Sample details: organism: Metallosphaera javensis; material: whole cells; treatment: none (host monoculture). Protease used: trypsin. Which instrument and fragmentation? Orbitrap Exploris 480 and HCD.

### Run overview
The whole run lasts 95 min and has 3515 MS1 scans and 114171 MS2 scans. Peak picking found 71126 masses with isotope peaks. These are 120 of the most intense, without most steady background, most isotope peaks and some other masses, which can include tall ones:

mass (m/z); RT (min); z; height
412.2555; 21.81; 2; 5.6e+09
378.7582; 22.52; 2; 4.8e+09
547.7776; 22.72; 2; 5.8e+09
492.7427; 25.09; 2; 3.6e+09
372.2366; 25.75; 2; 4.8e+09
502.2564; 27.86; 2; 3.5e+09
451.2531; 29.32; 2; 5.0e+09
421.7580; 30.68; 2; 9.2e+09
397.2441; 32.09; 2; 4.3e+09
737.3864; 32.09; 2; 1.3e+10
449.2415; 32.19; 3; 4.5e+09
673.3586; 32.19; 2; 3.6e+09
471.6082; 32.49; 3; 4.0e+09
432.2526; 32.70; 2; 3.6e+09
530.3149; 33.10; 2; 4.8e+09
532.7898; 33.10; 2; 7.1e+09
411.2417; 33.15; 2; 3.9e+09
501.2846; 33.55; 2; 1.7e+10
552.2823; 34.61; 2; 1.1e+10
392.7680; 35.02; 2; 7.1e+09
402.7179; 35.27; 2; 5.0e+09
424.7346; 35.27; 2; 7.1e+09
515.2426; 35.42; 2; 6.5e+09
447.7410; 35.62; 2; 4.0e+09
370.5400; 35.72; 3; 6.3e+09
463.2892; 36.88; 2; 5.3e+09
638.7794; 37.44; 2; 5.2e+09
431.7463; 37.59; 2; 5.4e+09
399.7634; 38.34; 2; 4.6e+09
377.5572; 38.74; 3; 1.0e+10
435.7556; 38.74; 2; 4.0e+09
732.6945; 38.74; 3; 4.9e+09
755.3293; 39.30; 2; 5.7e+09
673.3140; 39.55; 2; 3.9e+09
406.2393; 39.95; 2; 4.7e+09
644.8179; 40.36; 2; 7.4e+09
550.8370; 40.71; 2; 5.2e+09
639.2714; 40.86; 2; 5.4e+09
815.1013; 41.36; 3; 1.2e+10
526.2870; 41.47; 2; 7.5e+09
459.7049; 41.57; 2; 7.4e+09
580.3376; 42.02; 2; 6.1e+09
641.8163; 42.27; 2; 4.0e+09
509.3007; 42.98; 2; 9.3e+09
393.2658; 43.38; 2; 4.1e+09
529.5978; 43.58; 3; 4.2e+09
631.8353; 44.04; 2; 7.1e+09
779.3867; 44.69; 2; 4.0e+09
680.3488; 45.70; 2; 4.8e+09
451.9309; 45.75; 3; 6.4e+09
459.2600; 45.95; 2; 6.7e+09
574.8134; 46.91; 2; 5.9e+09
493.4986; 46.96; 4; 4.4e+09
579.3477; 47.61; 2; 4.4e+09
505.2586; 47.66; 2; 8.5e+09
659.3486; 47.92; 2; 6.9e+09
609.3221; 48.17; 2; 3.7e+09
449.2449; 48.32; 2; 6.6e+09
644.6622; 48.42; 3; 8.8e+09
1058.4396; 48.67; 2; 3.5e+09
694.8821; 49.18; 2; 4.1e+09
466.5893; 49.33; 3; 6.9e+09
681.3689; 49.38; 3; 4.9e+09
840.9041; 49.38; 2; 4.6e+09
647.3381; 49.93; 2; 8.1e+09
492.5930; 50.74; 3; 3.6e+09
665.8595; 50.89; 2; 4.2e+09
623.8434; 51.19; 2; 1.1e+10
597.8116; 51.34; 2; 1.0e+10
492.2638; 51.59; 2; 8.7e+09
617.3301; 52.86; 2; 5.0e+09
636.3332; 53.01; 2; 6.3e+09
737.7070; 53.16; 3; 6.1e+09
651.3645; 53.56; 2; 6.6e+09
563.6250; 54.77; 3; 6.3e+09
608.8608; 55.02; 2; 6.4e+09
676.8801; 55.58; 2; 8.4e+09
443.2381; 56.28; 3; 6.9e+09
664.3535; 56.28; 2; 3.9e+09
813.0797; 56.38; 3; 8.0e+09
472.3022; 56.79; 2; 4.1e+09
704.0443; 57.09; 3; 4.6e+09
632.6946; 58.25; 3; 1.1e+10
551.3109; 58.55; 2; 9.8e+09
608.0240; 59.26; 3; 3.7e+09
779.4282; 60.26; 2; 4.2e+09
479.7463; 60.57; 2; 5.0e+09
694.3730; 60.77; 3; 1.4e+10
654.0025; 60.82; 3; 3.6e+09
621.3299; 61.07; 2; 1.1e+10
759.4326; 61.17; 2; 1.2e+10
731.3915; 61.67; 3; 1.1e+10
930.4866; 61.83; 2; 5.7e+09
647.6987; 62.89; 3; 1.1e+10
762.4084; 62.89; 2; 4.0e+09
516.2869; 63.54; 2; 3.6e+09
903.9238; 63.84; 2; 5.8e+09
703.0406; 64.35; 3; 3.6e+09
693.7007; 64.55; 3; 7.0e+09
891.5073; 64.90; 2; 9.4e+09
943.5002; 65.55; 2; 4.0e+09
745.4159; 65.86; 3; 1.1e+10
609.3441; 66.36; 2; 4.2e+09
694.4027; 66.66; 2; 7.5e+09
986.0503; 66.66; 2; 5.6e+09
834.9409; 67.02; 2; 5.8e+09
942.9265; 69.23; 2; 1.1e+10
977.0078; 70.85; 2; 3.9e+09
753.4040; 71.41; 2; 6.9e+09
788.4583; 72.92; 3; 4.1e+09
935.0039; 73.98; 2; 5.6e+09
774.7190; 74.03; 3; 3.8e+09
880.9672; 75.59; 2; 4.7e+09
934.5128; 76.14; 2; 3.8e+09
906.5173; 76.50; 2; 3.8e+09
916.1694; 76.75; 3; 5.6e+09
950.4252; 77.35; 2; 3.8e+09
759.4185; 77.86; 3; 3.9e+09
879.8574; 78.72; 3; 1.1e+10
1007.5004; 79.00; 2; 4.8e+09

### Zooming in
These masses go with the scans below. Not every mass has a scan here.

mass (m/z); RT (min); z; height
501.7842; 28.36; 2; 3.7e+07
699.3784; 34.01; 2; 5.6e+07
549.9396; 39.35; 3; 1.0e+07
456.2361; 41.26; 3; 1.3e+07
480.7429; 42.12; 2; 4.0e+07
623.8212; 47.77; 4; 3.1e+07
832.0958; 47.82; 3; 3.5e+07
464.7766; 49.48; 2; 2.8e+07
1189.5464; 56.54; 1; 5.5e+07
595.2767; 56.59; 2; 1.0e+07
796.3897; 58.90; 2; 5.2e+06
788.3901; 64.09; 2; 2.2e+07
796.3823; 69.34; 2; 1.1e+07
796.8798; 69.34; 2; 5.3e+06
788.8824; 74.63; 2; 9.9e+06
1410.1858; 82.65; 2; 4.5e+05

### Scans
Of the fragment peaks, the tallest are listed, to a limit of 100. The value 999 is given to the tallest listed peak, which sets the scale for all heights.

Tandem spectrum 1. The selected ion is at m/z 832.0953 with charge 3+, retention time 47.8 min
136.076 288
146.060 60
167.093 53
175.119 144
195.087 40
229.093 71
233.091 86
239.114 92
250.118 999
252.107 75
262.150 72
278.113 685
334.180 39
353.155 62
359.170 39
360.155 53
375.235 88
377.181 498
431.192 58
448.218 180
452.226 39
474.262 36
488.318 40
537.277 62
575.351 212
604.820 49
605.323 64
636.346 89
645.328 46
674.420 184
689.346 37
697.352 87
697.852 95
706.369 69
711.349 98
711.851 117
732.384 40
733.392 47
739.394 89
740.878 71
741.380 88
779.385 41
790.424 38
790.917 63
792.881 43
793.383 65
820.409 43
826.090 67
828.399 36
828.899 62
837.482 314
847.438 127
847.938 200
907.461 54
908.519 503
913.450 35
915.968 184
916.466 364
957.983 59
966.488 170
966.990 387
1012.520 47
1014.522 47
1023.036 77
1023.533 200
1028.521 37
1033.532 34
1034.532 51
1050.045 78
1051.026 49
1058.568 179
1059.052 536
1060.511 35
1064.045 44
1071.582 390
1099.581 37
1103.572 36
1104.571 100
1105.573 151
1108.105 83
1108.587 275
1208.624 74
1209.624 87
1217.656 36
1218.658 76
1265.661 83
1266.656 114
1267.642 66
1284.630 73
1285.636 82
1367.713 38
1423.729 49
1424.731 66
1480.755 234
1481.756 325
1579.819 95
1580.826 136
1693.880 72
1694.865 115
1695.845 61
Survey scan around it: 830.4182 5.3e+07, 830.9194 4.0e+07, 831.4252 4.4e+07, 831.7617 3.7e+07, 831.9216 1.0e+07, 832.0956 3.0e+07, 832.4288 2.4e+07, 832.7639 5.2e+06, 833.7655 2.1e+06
Match: NYVALTHNVGGTGHYAYVSILSR with an M+2 precursor
ID confidence: 99%
Interpreted peaks:
175.119: y1
262.150: y2
375.235: y3
488.318: y4
575.351: y5
674.420: y6
837.482: y7
908.519: y8
1071.582: y9
604.820: y10^2
1265.661: y11
1423.729: y13
1480.755: y14
740.878: y14^2
1579.819: y15
847.438: y16^2
915.968: y17^2
966.488: y18^2
1023.036: y19^2
278.113: b2
377.181: b3
448.218: b4
913.450: b8
1012.520: b9
1284.630: b13
711.349: b14^2
792.881: b15^2
828.399: b16^2
957.983: y18-17^2
1014.522: y19-17^2
1050.045: y20-17^2
359.170: b3-18
360.155: b3-17
431.192: b4-17
645.328: b6-17
250.118: a2
167.093: int(GH-28)
195.087: int(GH)
239.114: int(TH)
252.107: int(HN)
353.155: int(THN)
452.226: int(THNV)
136.076: imm. Y
605.323: y10^2 M+1
711.851: b14^2 M+1
741.380: y14^2 M+1
793.383: b15^2 M+1
828.899: b16^2 M+1
847.938: y16^2 M+1
916.466: y17^2 M+1
966.990: y18^2 M+1
1023.533: y19^2 M+1
1266.656: y11 M+1
1285.636: b13 M+1
1424.731: y13 M+1
1481.756: y14 M+1
1580.826: y15 M+1

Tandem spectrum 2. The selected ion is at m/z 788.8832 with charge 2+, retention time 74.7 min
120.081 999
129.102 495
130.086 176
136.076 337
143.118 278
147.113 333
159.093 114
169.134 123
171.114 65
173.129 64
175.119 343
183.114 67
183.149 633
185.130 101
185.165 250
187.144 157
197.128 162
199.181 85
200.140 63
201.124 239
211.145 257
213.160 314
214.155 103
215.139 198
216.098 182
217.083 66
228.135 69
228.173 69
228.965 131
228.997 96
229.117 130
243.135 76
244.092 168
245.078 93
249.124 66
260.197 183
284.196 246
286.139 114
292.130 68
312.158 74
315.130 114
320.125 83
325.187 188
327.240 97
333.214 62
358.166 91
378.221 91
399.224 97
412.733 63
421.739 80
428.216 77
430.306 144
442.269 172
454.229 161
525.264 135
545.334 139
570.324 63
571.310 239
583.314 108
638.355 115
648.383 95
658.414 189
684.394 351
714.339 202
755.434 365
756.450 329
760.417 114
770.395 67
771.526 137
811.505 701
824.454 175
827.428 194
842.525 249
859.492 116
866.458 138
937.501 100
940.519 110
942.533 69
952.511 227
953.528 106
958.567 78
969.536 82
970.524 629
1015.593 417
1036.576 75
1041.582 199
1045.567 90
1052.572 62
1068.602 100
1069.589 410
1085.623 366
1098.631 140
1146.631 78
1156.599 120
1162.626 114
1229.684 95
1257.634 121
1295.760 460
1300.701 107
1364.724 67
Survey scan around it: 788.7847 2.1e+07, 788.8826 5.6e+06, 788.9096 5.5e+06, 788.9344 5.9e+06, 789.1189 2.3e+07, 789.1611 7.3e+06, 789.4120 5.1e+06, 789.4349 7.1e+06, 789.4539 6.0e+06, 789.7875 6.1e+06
Match: N[+0.9840]GFTDTLIMSYSVK
ID confidence: 90%
Interpreted peaks:
147.113: y1
333.214: y3
583.314: y5
714.339: y6
827.428: y7
940.519: y8
1041.582: y9
1156.599: y10
1257.634: y11
320.125: b3
129.102: y1-18
130.086: y1-17
228.173: y2-18
292.130: a3
120.081: imm. F
136.076: imm. Y

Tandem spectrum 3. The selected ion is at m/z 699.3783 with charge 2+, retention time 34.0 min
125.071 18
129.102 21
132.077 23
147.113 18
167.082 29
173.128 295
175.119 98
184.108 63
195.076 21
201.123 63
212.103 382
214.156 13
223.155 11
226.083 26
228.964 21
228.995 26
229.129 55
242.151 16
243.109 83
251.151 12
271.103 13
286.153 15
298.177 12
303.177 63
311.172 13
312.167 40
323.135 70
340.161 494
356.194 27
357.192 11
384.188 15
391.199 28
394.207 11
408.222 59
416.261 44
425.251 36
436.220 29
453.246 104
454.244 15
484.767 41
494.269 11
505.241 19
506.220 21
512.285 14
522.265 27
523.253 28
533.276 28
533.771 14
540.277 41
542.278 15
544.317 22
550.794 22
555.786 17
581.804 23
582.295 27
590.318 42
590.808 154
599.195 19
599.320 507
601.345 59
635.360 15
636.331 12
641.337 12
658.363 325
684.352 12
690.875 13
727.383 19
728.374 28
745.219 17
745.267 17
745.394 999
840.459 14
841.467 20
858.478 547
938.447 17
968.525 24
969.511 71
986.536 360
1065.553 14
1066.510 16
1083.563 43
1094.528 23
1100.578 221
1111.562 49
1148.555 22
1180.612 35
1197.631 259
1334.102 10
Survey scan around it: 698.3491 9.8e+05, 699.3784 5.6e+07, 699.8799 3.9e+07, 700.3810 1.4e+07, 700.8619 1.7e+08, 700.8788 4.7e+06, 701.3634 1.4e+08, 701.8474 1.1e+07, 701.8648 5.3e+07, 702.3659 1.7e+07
Match: SLPNQLSGGQLQR
ID confidence: 99%
Interpreted peaks:
175.119: y1
303.177: y2
416.261: y3
544.317: y4
601.345: y5
658.363: y6
745.394: y7
858.478: y8
986.536: y9
1100.578: y10
550.794: y10^2
1197.631: y11
599.320: y11^2
201.123: b2
298.177: b3
540.277: b5
286.153: y2-17
641.337: y6-17
727.383: y7-18
728.374: y7-17
968.525: y9-18
969.511: y9-17
484.767: y9-18^2
542.278: y10-17^2
1180.612: y11-17
590.318: y11-18^2
590.808: y11-17^2
394.207: b4-18
522.265: b5-18
523.253: b5-17
636.331: b6-17
173.128: a2
512.285: a5
184.108: int(PN-28)
212.103: int(PN)
214.156: int(QL-28)
242.151: int(QL)
243.109: int(NQ)
340.161: int(PNQ)
356.194: int(NQL)
453.246: int(LPNQ)

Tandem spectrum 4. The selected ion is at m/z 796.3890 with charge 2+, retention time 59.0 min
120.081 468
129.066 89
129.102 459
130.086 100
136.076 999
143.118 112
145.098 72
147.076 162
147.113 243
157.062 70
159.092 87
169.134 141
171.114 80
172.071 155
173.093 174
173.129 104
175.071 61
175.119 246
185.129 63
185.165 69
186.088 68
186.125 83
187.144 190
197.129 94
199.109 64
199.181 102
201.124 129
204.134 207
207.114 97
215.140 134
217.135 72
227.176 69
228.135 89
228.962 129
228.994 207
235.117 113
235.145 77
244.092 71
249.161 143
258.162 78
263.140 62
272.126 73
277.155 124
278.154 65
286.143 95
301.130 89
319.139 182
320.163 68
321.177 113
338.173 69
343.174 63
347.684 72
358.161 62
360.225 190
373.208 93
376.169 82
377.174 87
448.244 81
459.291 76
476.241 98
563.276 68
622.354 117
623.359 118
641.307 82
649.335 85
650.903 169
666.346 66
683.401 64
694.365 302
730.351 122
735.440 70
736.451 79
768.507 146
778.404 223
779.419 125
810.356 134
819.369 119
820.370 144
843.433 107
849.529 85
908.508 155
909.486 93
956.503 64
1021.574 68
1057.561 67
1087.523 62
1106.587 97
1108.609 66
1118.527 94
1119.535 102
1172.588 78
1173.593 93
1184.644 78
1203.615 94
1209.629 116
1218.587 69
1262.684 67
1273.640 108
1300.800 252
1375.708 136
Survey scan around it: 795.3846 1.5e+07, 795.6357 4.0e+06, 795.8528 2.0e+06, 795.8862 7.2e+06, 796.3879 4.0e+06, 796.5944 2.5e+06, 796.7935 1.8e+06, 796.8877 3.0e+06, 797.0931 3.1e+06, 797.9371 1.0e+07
Match: NGFTDTLIM[+15.9949]SYSVK
ID confidence: 99%
Interpreted peaks:
147.113: y1
730.351: y6
843.433: y7
956.503: y8
1057.561: y9
1172.588: y10
1273.640: y11
172.071: b2
319.139: b3
129.102: y1-18
130.086: y1-17
666.346: y6-64
301.130: b3-18
120.081: imm. F
136.076: imm. Y
1173.593: y10 M+1

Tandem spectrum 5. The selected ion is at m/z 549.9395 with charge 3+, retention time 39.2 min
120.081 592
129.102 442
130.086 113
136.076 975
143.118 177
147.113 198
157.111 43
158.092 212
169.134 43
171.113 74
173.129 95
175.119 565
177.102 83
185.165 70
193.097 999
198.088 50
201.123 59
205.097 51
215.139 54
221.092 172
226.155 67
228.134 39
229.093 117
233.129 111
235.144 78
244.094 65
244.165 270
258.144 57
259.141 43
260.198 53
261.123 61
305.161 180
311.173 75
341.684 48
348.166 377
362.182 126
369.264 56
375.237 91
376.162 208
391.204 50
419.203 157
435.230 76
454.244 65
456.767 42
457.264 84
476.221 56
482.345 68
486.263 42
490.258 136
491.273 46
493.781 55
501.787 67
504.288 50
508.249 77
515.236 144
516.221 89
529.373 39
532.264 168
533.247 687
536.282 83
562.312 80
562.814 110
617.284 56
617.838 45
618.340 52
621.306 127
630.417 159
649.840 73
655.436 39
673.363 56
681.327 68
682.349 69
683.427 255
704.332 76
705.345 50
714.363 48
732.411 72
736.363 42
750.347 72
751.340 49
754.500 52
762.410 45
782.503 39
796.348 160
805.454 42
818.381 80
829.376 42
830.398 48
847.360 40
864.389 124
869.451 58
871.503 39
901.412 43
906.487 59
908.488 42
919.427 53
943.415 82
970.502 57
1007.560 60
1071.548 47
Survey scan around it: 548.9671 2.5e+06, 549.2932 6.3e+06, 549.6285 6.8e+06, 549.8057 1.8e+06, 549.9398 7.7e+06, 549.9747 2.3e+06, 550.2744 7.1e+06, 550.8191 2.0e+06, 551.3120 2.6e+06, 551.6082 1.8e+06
Match: no peptide assigned

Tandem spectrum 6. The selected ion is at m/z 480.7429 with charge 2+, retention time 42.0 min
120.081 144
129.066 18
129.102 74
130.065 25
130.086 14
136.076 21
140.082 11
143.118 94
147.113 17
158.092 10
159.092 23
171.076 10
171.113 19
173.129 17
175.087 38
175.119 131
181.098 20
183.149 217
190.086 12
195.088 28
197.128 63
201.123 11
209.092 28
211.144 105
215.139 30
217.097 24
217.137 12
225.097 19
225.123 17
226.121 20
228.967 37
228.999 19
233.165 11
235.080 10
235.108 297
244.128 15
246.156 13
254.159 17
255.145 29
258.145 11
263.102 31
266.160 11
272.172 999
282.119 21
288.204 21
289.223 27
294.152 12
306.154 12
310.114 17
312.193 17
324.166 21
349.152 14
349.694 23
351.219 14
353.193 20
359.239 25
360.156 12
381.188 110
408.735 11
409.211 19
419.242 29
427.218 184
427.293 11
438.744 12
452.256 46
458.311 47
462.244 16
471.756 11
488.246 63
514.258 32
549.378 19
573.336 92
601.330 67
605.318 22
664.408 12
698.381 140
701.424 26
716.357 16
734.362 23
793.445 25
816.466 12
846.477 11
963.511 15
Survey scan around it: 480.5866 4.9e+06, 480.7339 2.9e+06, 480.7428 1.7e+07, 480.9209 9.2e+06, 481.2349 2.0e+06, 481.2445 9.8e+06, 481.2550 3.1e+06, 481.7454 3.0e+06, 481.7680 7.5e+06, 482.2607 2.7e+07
Match: DFPITDPR
ID confidence: 65%
Close rivals: none of these (prob. 35%)
Interpreted peaks:
175.119: y1
272.172: y2
488.246: y4
601.330: y5
698.381: y6
349.694: y6^2
263.102: b2
360.156: b3
158.092: y1-17
254.159: y2-18
255.145: y2-17
235.108: a2
183.149: int(PI-28)
197.128: int(IT-18)
211.144: int(PI)
215.139: int(IT)
312.193: int(PIT)
427.218: int(PITD)
120.081: imm. F

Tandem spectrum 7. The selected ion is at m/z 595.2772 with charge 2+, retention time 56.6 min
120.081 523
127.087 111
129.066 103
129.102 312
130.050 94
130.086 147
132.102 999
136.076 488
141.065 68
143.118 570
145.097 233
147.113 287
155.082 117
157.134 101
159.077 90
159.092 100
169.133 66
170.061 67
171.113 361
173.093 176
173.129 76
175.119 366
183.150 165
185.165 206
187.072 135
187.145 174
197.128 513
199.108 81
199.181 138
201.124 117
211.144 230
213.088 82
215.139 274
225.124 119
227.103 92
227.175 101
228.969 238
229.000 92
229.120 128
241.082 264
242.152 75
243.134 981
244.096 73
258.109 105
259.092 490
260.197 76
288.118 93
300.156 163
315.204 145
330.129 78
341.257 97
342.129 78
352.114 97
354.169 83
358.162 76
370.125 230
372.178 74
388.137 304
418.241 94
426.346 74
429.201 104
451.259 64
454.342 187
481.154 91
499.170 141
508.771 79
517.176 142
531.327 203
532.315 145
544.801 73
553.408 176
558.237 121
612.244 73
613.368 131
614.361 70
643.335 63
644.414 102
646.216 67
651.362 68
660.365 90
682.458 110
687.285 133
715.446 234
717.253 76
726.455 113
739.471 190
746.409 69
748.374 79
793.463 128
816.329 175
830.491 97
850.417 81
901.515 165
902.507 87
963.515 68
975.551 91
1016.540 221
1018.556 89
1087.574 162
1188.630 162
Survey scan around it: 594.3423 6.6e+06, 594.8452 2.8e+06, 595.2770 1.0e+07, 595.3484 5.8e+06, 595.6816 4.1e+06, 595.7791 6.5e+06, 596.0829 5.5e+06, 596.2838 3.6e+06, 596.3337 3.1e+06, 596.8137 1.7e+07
Match: AVEEEEELEI
ID confidence: 90%
Interpreted peaks:
132.102: y1
171.113: b2
300.156: b3
429.201: b4
558.237: b5
687.285: b6
816.329: b7
243.134: y2-18
143.118: a2
354.169: int(EEL-18)
358.162: int(VEE)
370.125: int(EEE-18)
372.178: int(EEL)
388.137: int(EEE)
517.176: int(EEEE)

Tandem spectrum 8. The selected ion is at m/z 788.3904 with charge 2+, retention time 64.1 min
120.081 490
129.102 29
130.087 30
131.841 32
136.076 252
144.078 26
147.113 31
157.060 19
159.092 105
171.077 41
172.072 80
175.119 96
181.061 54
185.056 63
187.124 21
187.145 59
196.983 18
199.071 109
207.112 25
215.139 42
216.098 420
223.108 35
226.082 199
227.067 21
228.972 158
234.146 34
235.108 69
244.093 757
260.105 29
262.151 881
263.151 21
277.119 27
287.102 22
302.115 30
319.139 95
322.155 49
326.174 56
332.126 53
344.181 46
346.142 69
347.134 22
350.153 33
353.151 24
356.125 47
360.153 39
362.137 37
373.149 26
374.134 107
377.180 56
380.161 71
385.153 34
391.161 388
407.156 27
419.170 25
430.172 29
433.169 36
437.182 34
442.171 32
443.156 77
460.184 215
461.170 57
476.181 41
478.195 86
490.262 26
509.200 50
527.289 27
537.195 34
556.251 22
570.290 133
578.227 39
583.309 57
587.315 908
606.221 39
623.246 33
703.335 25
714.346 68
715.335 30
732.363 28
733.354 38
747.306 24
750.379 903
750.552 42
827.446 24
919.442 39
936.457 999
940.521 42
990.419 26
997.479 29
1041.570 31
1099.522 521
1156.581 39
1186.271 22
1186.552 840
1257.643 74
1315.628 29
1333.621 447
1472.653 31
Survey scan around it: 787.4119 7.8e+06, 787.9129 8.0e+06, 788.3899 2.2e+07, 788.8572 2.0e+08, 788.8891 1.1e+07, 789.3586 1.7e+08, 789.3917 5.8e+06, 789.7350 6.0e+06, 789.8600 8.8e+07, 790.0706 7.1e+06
Relative to scan 2, this peptide measures about 0.99 Da lighter. The peaks in common include scan 2's y1, y5, y6, y7, y8, y9, y10 and y11. Moved by the same mass: scan 2's b3 to 319.139.
Match: NGFTDTLIMSYSVK
ID confidence: 90%
Interpreted peaks:
147.113: y1
583.309: y5
714.346: y6
827.446: y7
940.521: y8
1041.570: y9
1156.581: y10
1257.643: y11
172.072: b2
319.139: b3
129.102: y1-18
130.087: y1-17
570.290: y10-17^2
302.115: b3-17
144.078: a2
120.081: imm. F
136.076: imm. Y
Likely also present: NEFSYWYPLDSR (2+, m/z 788.86): y1 175.119, b2 244.093, y2 262.151, y3 377.180, b3 391.161, b4 478.195, y4 490.262, y5 587.315, y6 750.379, y7 936.457, y8 1099.522, y9 1186.552, y10 1333.621

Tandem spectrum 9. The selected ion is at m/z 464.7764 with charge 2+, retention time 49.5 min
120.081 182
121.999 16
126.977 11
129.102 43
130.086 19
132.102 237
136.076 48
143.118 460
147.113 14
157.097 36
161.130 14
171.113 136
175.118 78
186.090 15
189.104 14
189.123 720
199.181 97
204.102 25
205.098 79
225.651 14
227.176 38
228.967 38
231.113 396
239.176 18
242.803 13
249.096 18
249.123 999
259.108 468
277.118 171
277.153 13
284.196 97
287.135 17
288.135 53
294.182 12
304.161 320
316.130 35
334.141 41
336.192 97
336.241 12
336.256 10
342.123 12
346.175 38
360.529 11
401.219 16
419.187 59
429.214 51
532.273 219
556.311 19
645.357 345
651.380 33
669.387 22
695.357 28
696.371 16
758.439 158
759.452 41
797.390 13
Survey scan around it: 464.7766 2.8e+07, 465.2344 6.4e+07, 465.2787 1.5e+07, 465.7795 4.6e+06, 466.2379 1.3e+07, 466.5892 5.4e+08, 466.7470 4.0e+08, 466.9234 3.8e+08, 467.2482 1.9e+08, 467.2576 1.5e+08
Match: GLILLDER
ID confidence: 99%
Interpreted peaks:
175.118: y1
304.161: y2
419.187: y3
532.273: y4
645.357: y5
758.439: y6
171.113: b2
284.196: b3
287.135: y2-17
143.118: a2

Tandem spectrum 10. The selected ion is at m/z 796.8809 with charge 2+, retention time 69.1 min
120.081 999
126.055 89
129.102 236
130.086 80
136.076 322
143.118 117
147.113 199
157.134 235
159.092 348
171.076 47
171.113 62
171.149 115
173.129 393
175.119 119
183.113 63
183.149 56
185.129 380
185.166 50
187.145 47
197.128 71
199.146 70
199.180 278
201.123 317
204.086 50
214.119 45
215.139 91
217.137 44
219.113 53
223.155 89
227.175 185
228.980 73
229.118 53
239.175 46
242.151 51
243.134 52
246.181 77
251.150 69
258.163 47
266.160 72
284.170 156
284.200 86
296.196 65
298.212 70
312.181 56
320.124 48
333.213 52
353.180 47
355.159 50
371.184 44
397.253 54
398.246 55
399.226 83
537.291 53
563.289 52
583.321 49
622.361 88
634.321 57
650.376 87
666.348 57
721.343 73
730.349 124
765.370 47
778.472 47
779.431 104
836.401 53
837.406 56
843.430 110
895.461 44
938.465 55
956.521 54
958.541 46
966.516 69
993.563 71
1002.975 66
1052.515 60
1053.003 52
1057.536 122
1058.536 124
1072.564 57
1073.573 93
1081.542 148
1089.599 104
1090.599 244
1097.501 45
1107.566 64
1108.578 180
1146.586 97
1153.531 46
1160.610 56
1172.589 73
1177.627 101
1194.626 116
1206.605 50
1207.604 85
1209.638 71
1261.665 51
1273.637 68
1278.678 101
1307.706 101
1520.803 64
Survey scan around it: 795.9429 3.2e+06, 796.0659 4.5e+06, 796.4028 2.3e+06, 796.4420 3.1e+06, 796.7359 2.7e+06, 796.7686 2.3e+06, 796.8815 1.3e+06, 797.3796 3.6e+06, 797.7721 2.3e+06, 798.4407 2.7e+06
Against scan 4, this peptide measures about 0.98 Da heavier. The peaks in common include scan 4's y1, y6, y7, y8, y10 and y11. Moved by the same mass: that scan's b3 to 320.124.
Match: N[+0.9840]GFTDTLIM[+15.9949]SYSVK
ID confidence: 90%
Interpreted peaks:
147.113: y1
246.181: y2
333.213: y3
730.349: y6
843.430: y7
956.521: y8
1172.589: y10
1273.637: y11
320.124: b3
1097.501: b10
129.102: y1-18
130.086: y1-17
666.348: y6-64
779.431: y7-64
993.563: y9-64
1209.638: y11-64
120.081: imm. F
136.076: imm. Y

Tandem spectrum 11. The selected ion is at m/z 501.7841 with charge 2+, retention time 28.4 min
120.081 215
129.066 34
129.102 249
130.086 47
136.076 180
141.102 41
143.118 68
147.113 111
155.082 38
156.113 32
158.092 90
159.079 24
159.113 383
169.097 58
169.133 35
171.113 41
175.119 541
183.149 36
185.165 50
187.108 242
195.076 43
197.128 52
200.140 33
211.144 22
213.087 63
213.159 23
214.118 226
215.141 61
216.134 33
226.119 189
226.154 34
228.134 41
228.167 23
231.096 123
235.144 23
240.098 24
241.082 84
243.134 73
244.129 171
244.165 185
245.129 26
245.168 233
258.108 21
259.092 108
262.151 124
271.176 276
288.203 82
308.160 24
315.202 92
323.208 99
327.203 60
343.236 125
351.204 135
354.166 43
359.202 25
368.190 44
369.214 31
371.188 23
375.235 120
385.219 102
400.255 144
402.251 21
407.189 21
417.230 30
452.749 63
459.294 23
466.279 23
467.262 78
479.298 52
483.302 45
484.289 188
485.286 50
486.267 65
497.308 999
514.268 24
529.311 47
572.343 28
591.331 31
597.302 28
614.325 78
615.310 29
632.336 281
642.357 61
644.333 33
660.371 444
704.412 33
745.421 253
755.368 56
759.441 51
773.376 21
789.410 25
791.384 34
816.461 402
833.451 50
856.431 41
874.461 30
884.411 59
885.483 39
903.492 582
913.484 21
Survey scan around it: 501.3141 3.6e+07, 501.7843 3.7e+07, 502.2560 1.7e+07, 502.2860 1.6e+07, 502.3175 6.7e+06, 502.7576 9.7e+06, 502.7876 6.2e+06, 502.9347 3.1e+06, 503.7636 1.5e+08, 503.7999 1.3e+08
Match: VSGVYPGPVK
ID confidence: 99%
Interpreted peaks:
147.113: y1
343.236: y3
400.255: y4
497.308: y5
660.371: y6
759.441: y7
816.461: y8
903.492: y9
187.108: b2
244.129: b3
129.102: y1-18
130.086: y1-17
885.483: y9-18
169.097: b2-18
226.119: b3-18
159.113: a2
216.134: a3
155.082: int(PG)
169.133: int(PV-28)
197.128: int(PV)
351.204: int(PGPV)
136.076: imm. Y
Likely also present: EELEQLSR (2+, m/z 502.26): y1 175.119, b2 259.092, y2 262.151, y3 375.235, y5 632.336, y6 745.421, y7 874.461

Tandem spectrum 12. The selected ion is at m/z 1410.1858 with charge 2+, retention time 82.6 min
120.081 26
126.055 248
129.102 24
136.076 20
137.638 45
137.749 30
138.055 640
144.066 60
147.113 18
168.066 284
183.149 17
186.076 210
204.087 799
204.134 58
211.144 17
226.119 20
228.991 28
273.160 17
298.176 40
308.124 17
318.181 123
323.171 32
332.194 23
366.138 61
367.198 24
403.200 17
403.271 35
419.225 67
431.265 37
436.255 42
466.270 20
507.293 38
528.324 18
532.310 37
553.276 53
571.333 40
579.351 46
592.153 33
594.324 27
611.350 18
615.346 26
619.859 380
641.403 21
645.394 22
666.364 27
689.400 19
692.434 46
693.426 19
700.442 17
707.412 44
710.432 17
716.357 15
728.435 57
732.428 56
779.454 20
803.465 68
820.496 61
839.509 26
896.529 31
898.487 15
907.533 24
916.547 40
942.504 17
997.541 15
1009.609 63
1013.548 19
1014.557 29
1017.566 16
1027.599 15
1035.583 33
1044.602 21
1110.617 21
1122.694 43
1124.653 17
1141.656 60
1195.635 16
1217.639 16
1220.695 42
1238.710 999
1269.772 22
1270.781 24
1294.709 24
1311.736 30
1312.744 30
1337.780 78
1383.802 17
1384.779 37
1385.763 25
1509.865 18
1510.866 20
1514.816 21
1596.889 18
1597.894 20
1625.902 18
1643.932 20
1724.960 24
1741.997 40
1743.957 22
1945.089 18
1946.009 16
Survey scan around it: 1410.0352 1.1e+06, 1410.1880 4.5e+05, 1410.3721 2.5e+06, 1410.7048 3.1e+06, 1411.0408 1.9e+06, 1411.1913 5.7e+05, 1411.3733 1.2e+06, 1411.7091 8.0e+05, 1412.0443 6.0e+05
Match: GYSIFDLASFSNFEEVAYLLWYGK
ID confidence: 90%
Interpreted peaks:
147.113: y1
204.134: y2
367.198: y3
553.276: y4
666.364: y5
779.454: y6
942.504: y7
1013.548: y8
308.124: b3
129.102: y1-18
403.200: b4-18
120.081: imm. F
136.076: imm. Y

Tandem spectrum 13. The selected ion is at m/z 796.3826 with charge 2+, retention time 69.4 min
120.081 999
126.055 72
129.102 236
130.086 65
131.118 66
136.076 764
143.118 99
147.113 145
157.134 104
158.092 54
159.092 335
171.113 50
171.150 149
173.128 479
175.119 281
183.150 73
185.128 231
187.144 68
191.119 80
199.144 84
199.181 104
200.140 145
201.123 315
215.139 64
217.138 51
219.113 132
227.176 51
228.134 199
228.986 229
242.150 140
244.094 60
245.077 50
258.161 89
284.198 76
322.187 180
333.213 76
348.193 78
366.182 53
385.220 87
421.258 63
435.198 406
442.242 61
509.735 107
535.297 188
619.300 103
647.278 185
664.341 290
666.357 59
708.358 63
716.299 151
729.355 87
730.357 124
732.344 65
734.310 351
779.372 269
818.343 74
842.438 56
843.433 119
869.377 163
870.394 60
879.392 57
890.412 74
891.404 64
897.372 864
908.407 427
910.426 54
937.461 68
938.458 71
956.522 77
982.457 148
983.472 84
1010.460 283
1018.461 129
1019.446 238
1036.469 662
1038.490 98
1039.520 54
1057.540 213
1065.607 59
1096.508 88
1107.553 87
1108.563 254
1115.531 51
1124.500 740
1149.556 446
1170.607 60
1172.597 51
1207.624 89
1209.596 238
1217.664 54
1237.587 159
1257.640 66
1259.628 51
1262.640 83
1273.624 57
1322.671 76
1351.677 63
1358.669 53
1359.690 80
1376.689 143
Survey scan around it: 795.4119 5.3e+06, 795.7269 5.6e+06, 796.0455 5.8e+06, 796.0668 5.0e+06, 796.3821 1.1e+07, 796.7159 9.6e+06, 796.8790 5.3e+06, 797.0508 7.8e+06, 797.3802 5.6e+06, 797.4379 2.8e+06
The same precursor as scan 4, but 10 min later. Shared peaks include scan 4's y1, y6, y7, y8, y9, y10 and y11.
Match: NGFTDTLIM[+15.9949]SYSVK
ID confidence: 90%
Interpreted peaks:
147.113: y1
333.213: y3
730.357: y6
843.433: y7
956.522: y8
1057.540: y9
1172.597: y10
1273.624: y11
1096.508: b10
129.102: y1-18
130.086: y1-17
120.081: imm. F
136.076: imm. Y

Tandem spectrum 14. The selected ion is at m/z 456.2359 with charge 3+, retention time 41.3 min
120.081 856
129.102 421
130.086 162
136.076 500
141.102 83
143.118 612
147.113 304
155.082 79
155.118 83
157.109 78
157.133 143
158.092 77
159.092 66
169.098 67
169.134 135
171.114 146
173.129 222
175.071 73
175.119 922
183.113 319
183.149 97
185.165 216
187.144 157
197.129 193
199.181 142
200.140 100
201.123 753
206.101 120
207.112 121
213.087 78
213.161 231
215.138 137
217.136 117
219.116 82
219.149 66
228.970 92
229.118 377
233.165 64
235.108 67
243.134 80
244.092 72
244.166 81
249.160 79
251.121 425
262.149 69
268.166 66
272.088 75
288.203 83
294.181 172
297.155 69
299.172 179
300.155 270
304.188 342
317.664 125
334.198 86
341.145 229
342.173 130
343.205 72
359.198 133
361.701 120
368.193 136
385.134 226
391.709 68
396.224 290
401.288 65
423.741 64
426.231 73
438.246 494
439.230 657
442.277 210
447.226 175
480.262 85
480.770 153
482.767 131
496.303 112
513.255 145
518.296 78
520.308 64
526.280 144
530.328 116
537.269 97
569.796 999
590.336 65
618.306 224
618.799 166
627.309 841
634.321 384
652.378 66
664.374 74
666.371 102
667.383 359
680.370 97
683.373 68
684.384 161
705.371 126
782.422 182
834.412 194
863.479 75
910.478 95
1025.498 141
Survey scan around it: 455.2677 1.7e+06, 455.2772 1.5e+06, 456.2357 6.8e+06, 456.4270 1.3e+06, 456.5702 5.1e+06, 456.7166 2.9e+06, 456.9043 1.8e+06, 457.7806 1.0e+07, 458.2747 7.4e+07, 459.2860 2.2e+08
Match: IDLDQDHELLR
ID confidence: 99%
Interpreted peaks:
175.119: y1
288.203: y2
401.288: y3
530.328: y4
667.383: y5
334.198: y5^2
782.422: y6
391.709: y6^2
910.478: y7
1025.498: y8
513.255: y8^2
569.796: y9^2
627.309: y10^2
229.118: b2
157.109: y1-18
158.092: y1-17
447.226: y7-17^2
618.306: y10-18^2
618.799: y10-17^2
201.123: a2

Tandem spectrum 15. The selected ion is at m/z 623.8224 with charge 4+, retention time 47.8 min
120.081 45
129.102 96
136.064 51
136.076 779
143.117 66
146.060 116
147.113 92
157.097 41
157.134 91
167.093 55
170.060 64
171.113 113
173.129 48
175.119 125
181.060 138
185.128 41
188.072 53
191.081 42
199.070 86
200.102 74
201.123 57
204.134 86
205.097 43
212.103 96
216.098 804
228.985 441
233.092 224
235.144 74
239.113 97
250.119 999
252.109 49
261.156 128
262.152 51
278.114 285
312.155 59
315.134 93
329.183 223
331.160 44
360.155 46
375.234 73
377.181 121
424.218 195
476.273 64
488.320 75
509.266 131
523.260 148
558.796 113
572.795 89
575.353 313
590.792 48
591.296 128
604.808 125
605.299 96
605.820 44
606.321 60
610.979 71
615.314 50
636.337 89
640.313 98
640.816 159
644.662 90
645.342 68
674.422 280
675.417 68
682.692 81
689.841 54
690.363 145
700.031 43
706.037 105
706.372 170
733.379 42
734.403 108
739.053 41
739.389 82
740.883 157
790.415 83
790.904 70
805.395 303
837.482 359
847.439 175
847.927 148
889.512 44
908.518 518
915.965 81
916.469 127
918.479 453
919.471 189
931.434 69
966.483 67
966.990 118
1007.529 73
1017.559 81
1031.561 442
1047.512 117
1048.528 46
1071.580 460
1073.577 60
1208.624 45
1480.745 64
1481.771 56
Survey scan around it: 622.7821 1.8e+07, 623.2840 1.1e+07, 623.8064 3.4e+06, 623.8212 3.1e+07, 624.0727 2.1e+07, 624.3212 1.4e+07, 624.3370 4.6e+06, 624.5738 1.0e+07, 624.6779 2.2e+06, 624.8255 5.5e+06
Match: NYVALTHNVGGTGHYAYVSILSR
ID confidence: 99%
Interpreted peaks:
175.119: y1
262.152: y2
375.234: y3
488.320: y4
575.353: y5
674.422: y6
837.482: y7
908.518: y8
1071.580: y9
1208.624: y10
1480.745: y14
740.883: y14^2
790.415: y15^2
847.439: y16^2
915.965: y17^2
610.979: y17^3
966.483: y18^2
644.662: y18^3
706.037: y20^3
739.053: y21^3
278.114: b2
377.181: b3
360.155: b3-17
605.299: b12-18^2
250.119: a2
216.098: int(GGT)
136.076: imm. Y
706.372: y20^3 M+1
739.389: y21^3 M+1
916.469: y17^2 M+1
966.990: y18^2 M+1

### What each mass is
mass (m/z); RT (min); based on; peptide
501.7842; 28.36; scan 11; VSGVYPGPVK
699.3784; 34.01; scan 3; SLPNQLSGGQLQR
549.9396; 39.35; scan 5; not assigned
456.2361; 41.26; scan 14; IDLDQDHELLR
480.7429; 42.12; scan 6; DFPITDPR (uncertain)
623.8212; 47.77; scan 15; NYVALTHNVGGTGHYAYVSILSR
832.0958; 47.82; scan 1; NYVALTHNVGGTGHYAYVSILSR with an M+2 precursor
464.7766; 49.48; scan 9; GLILLDER
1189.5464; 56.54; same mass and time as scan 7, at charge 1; AVEEEEELEI
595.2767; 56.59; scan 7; AVEEEEELEI
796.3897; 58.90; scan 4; NGFTDTLIM[+15.9949]SYSVK
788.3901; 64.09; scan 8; NGFTDTLIMSYSVK
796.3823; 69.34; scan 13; NGFTDTLIM[+15.9949]SYSVK
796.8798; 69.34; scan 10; N[+0.9840]GFTDTLIM[+15.9949]SYSVK
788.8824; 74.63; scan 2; N[+0.9840]GFTDTLIMSYSVK
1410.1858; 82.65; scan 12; GYSIFDLASFSNFEEVAYLLWYGK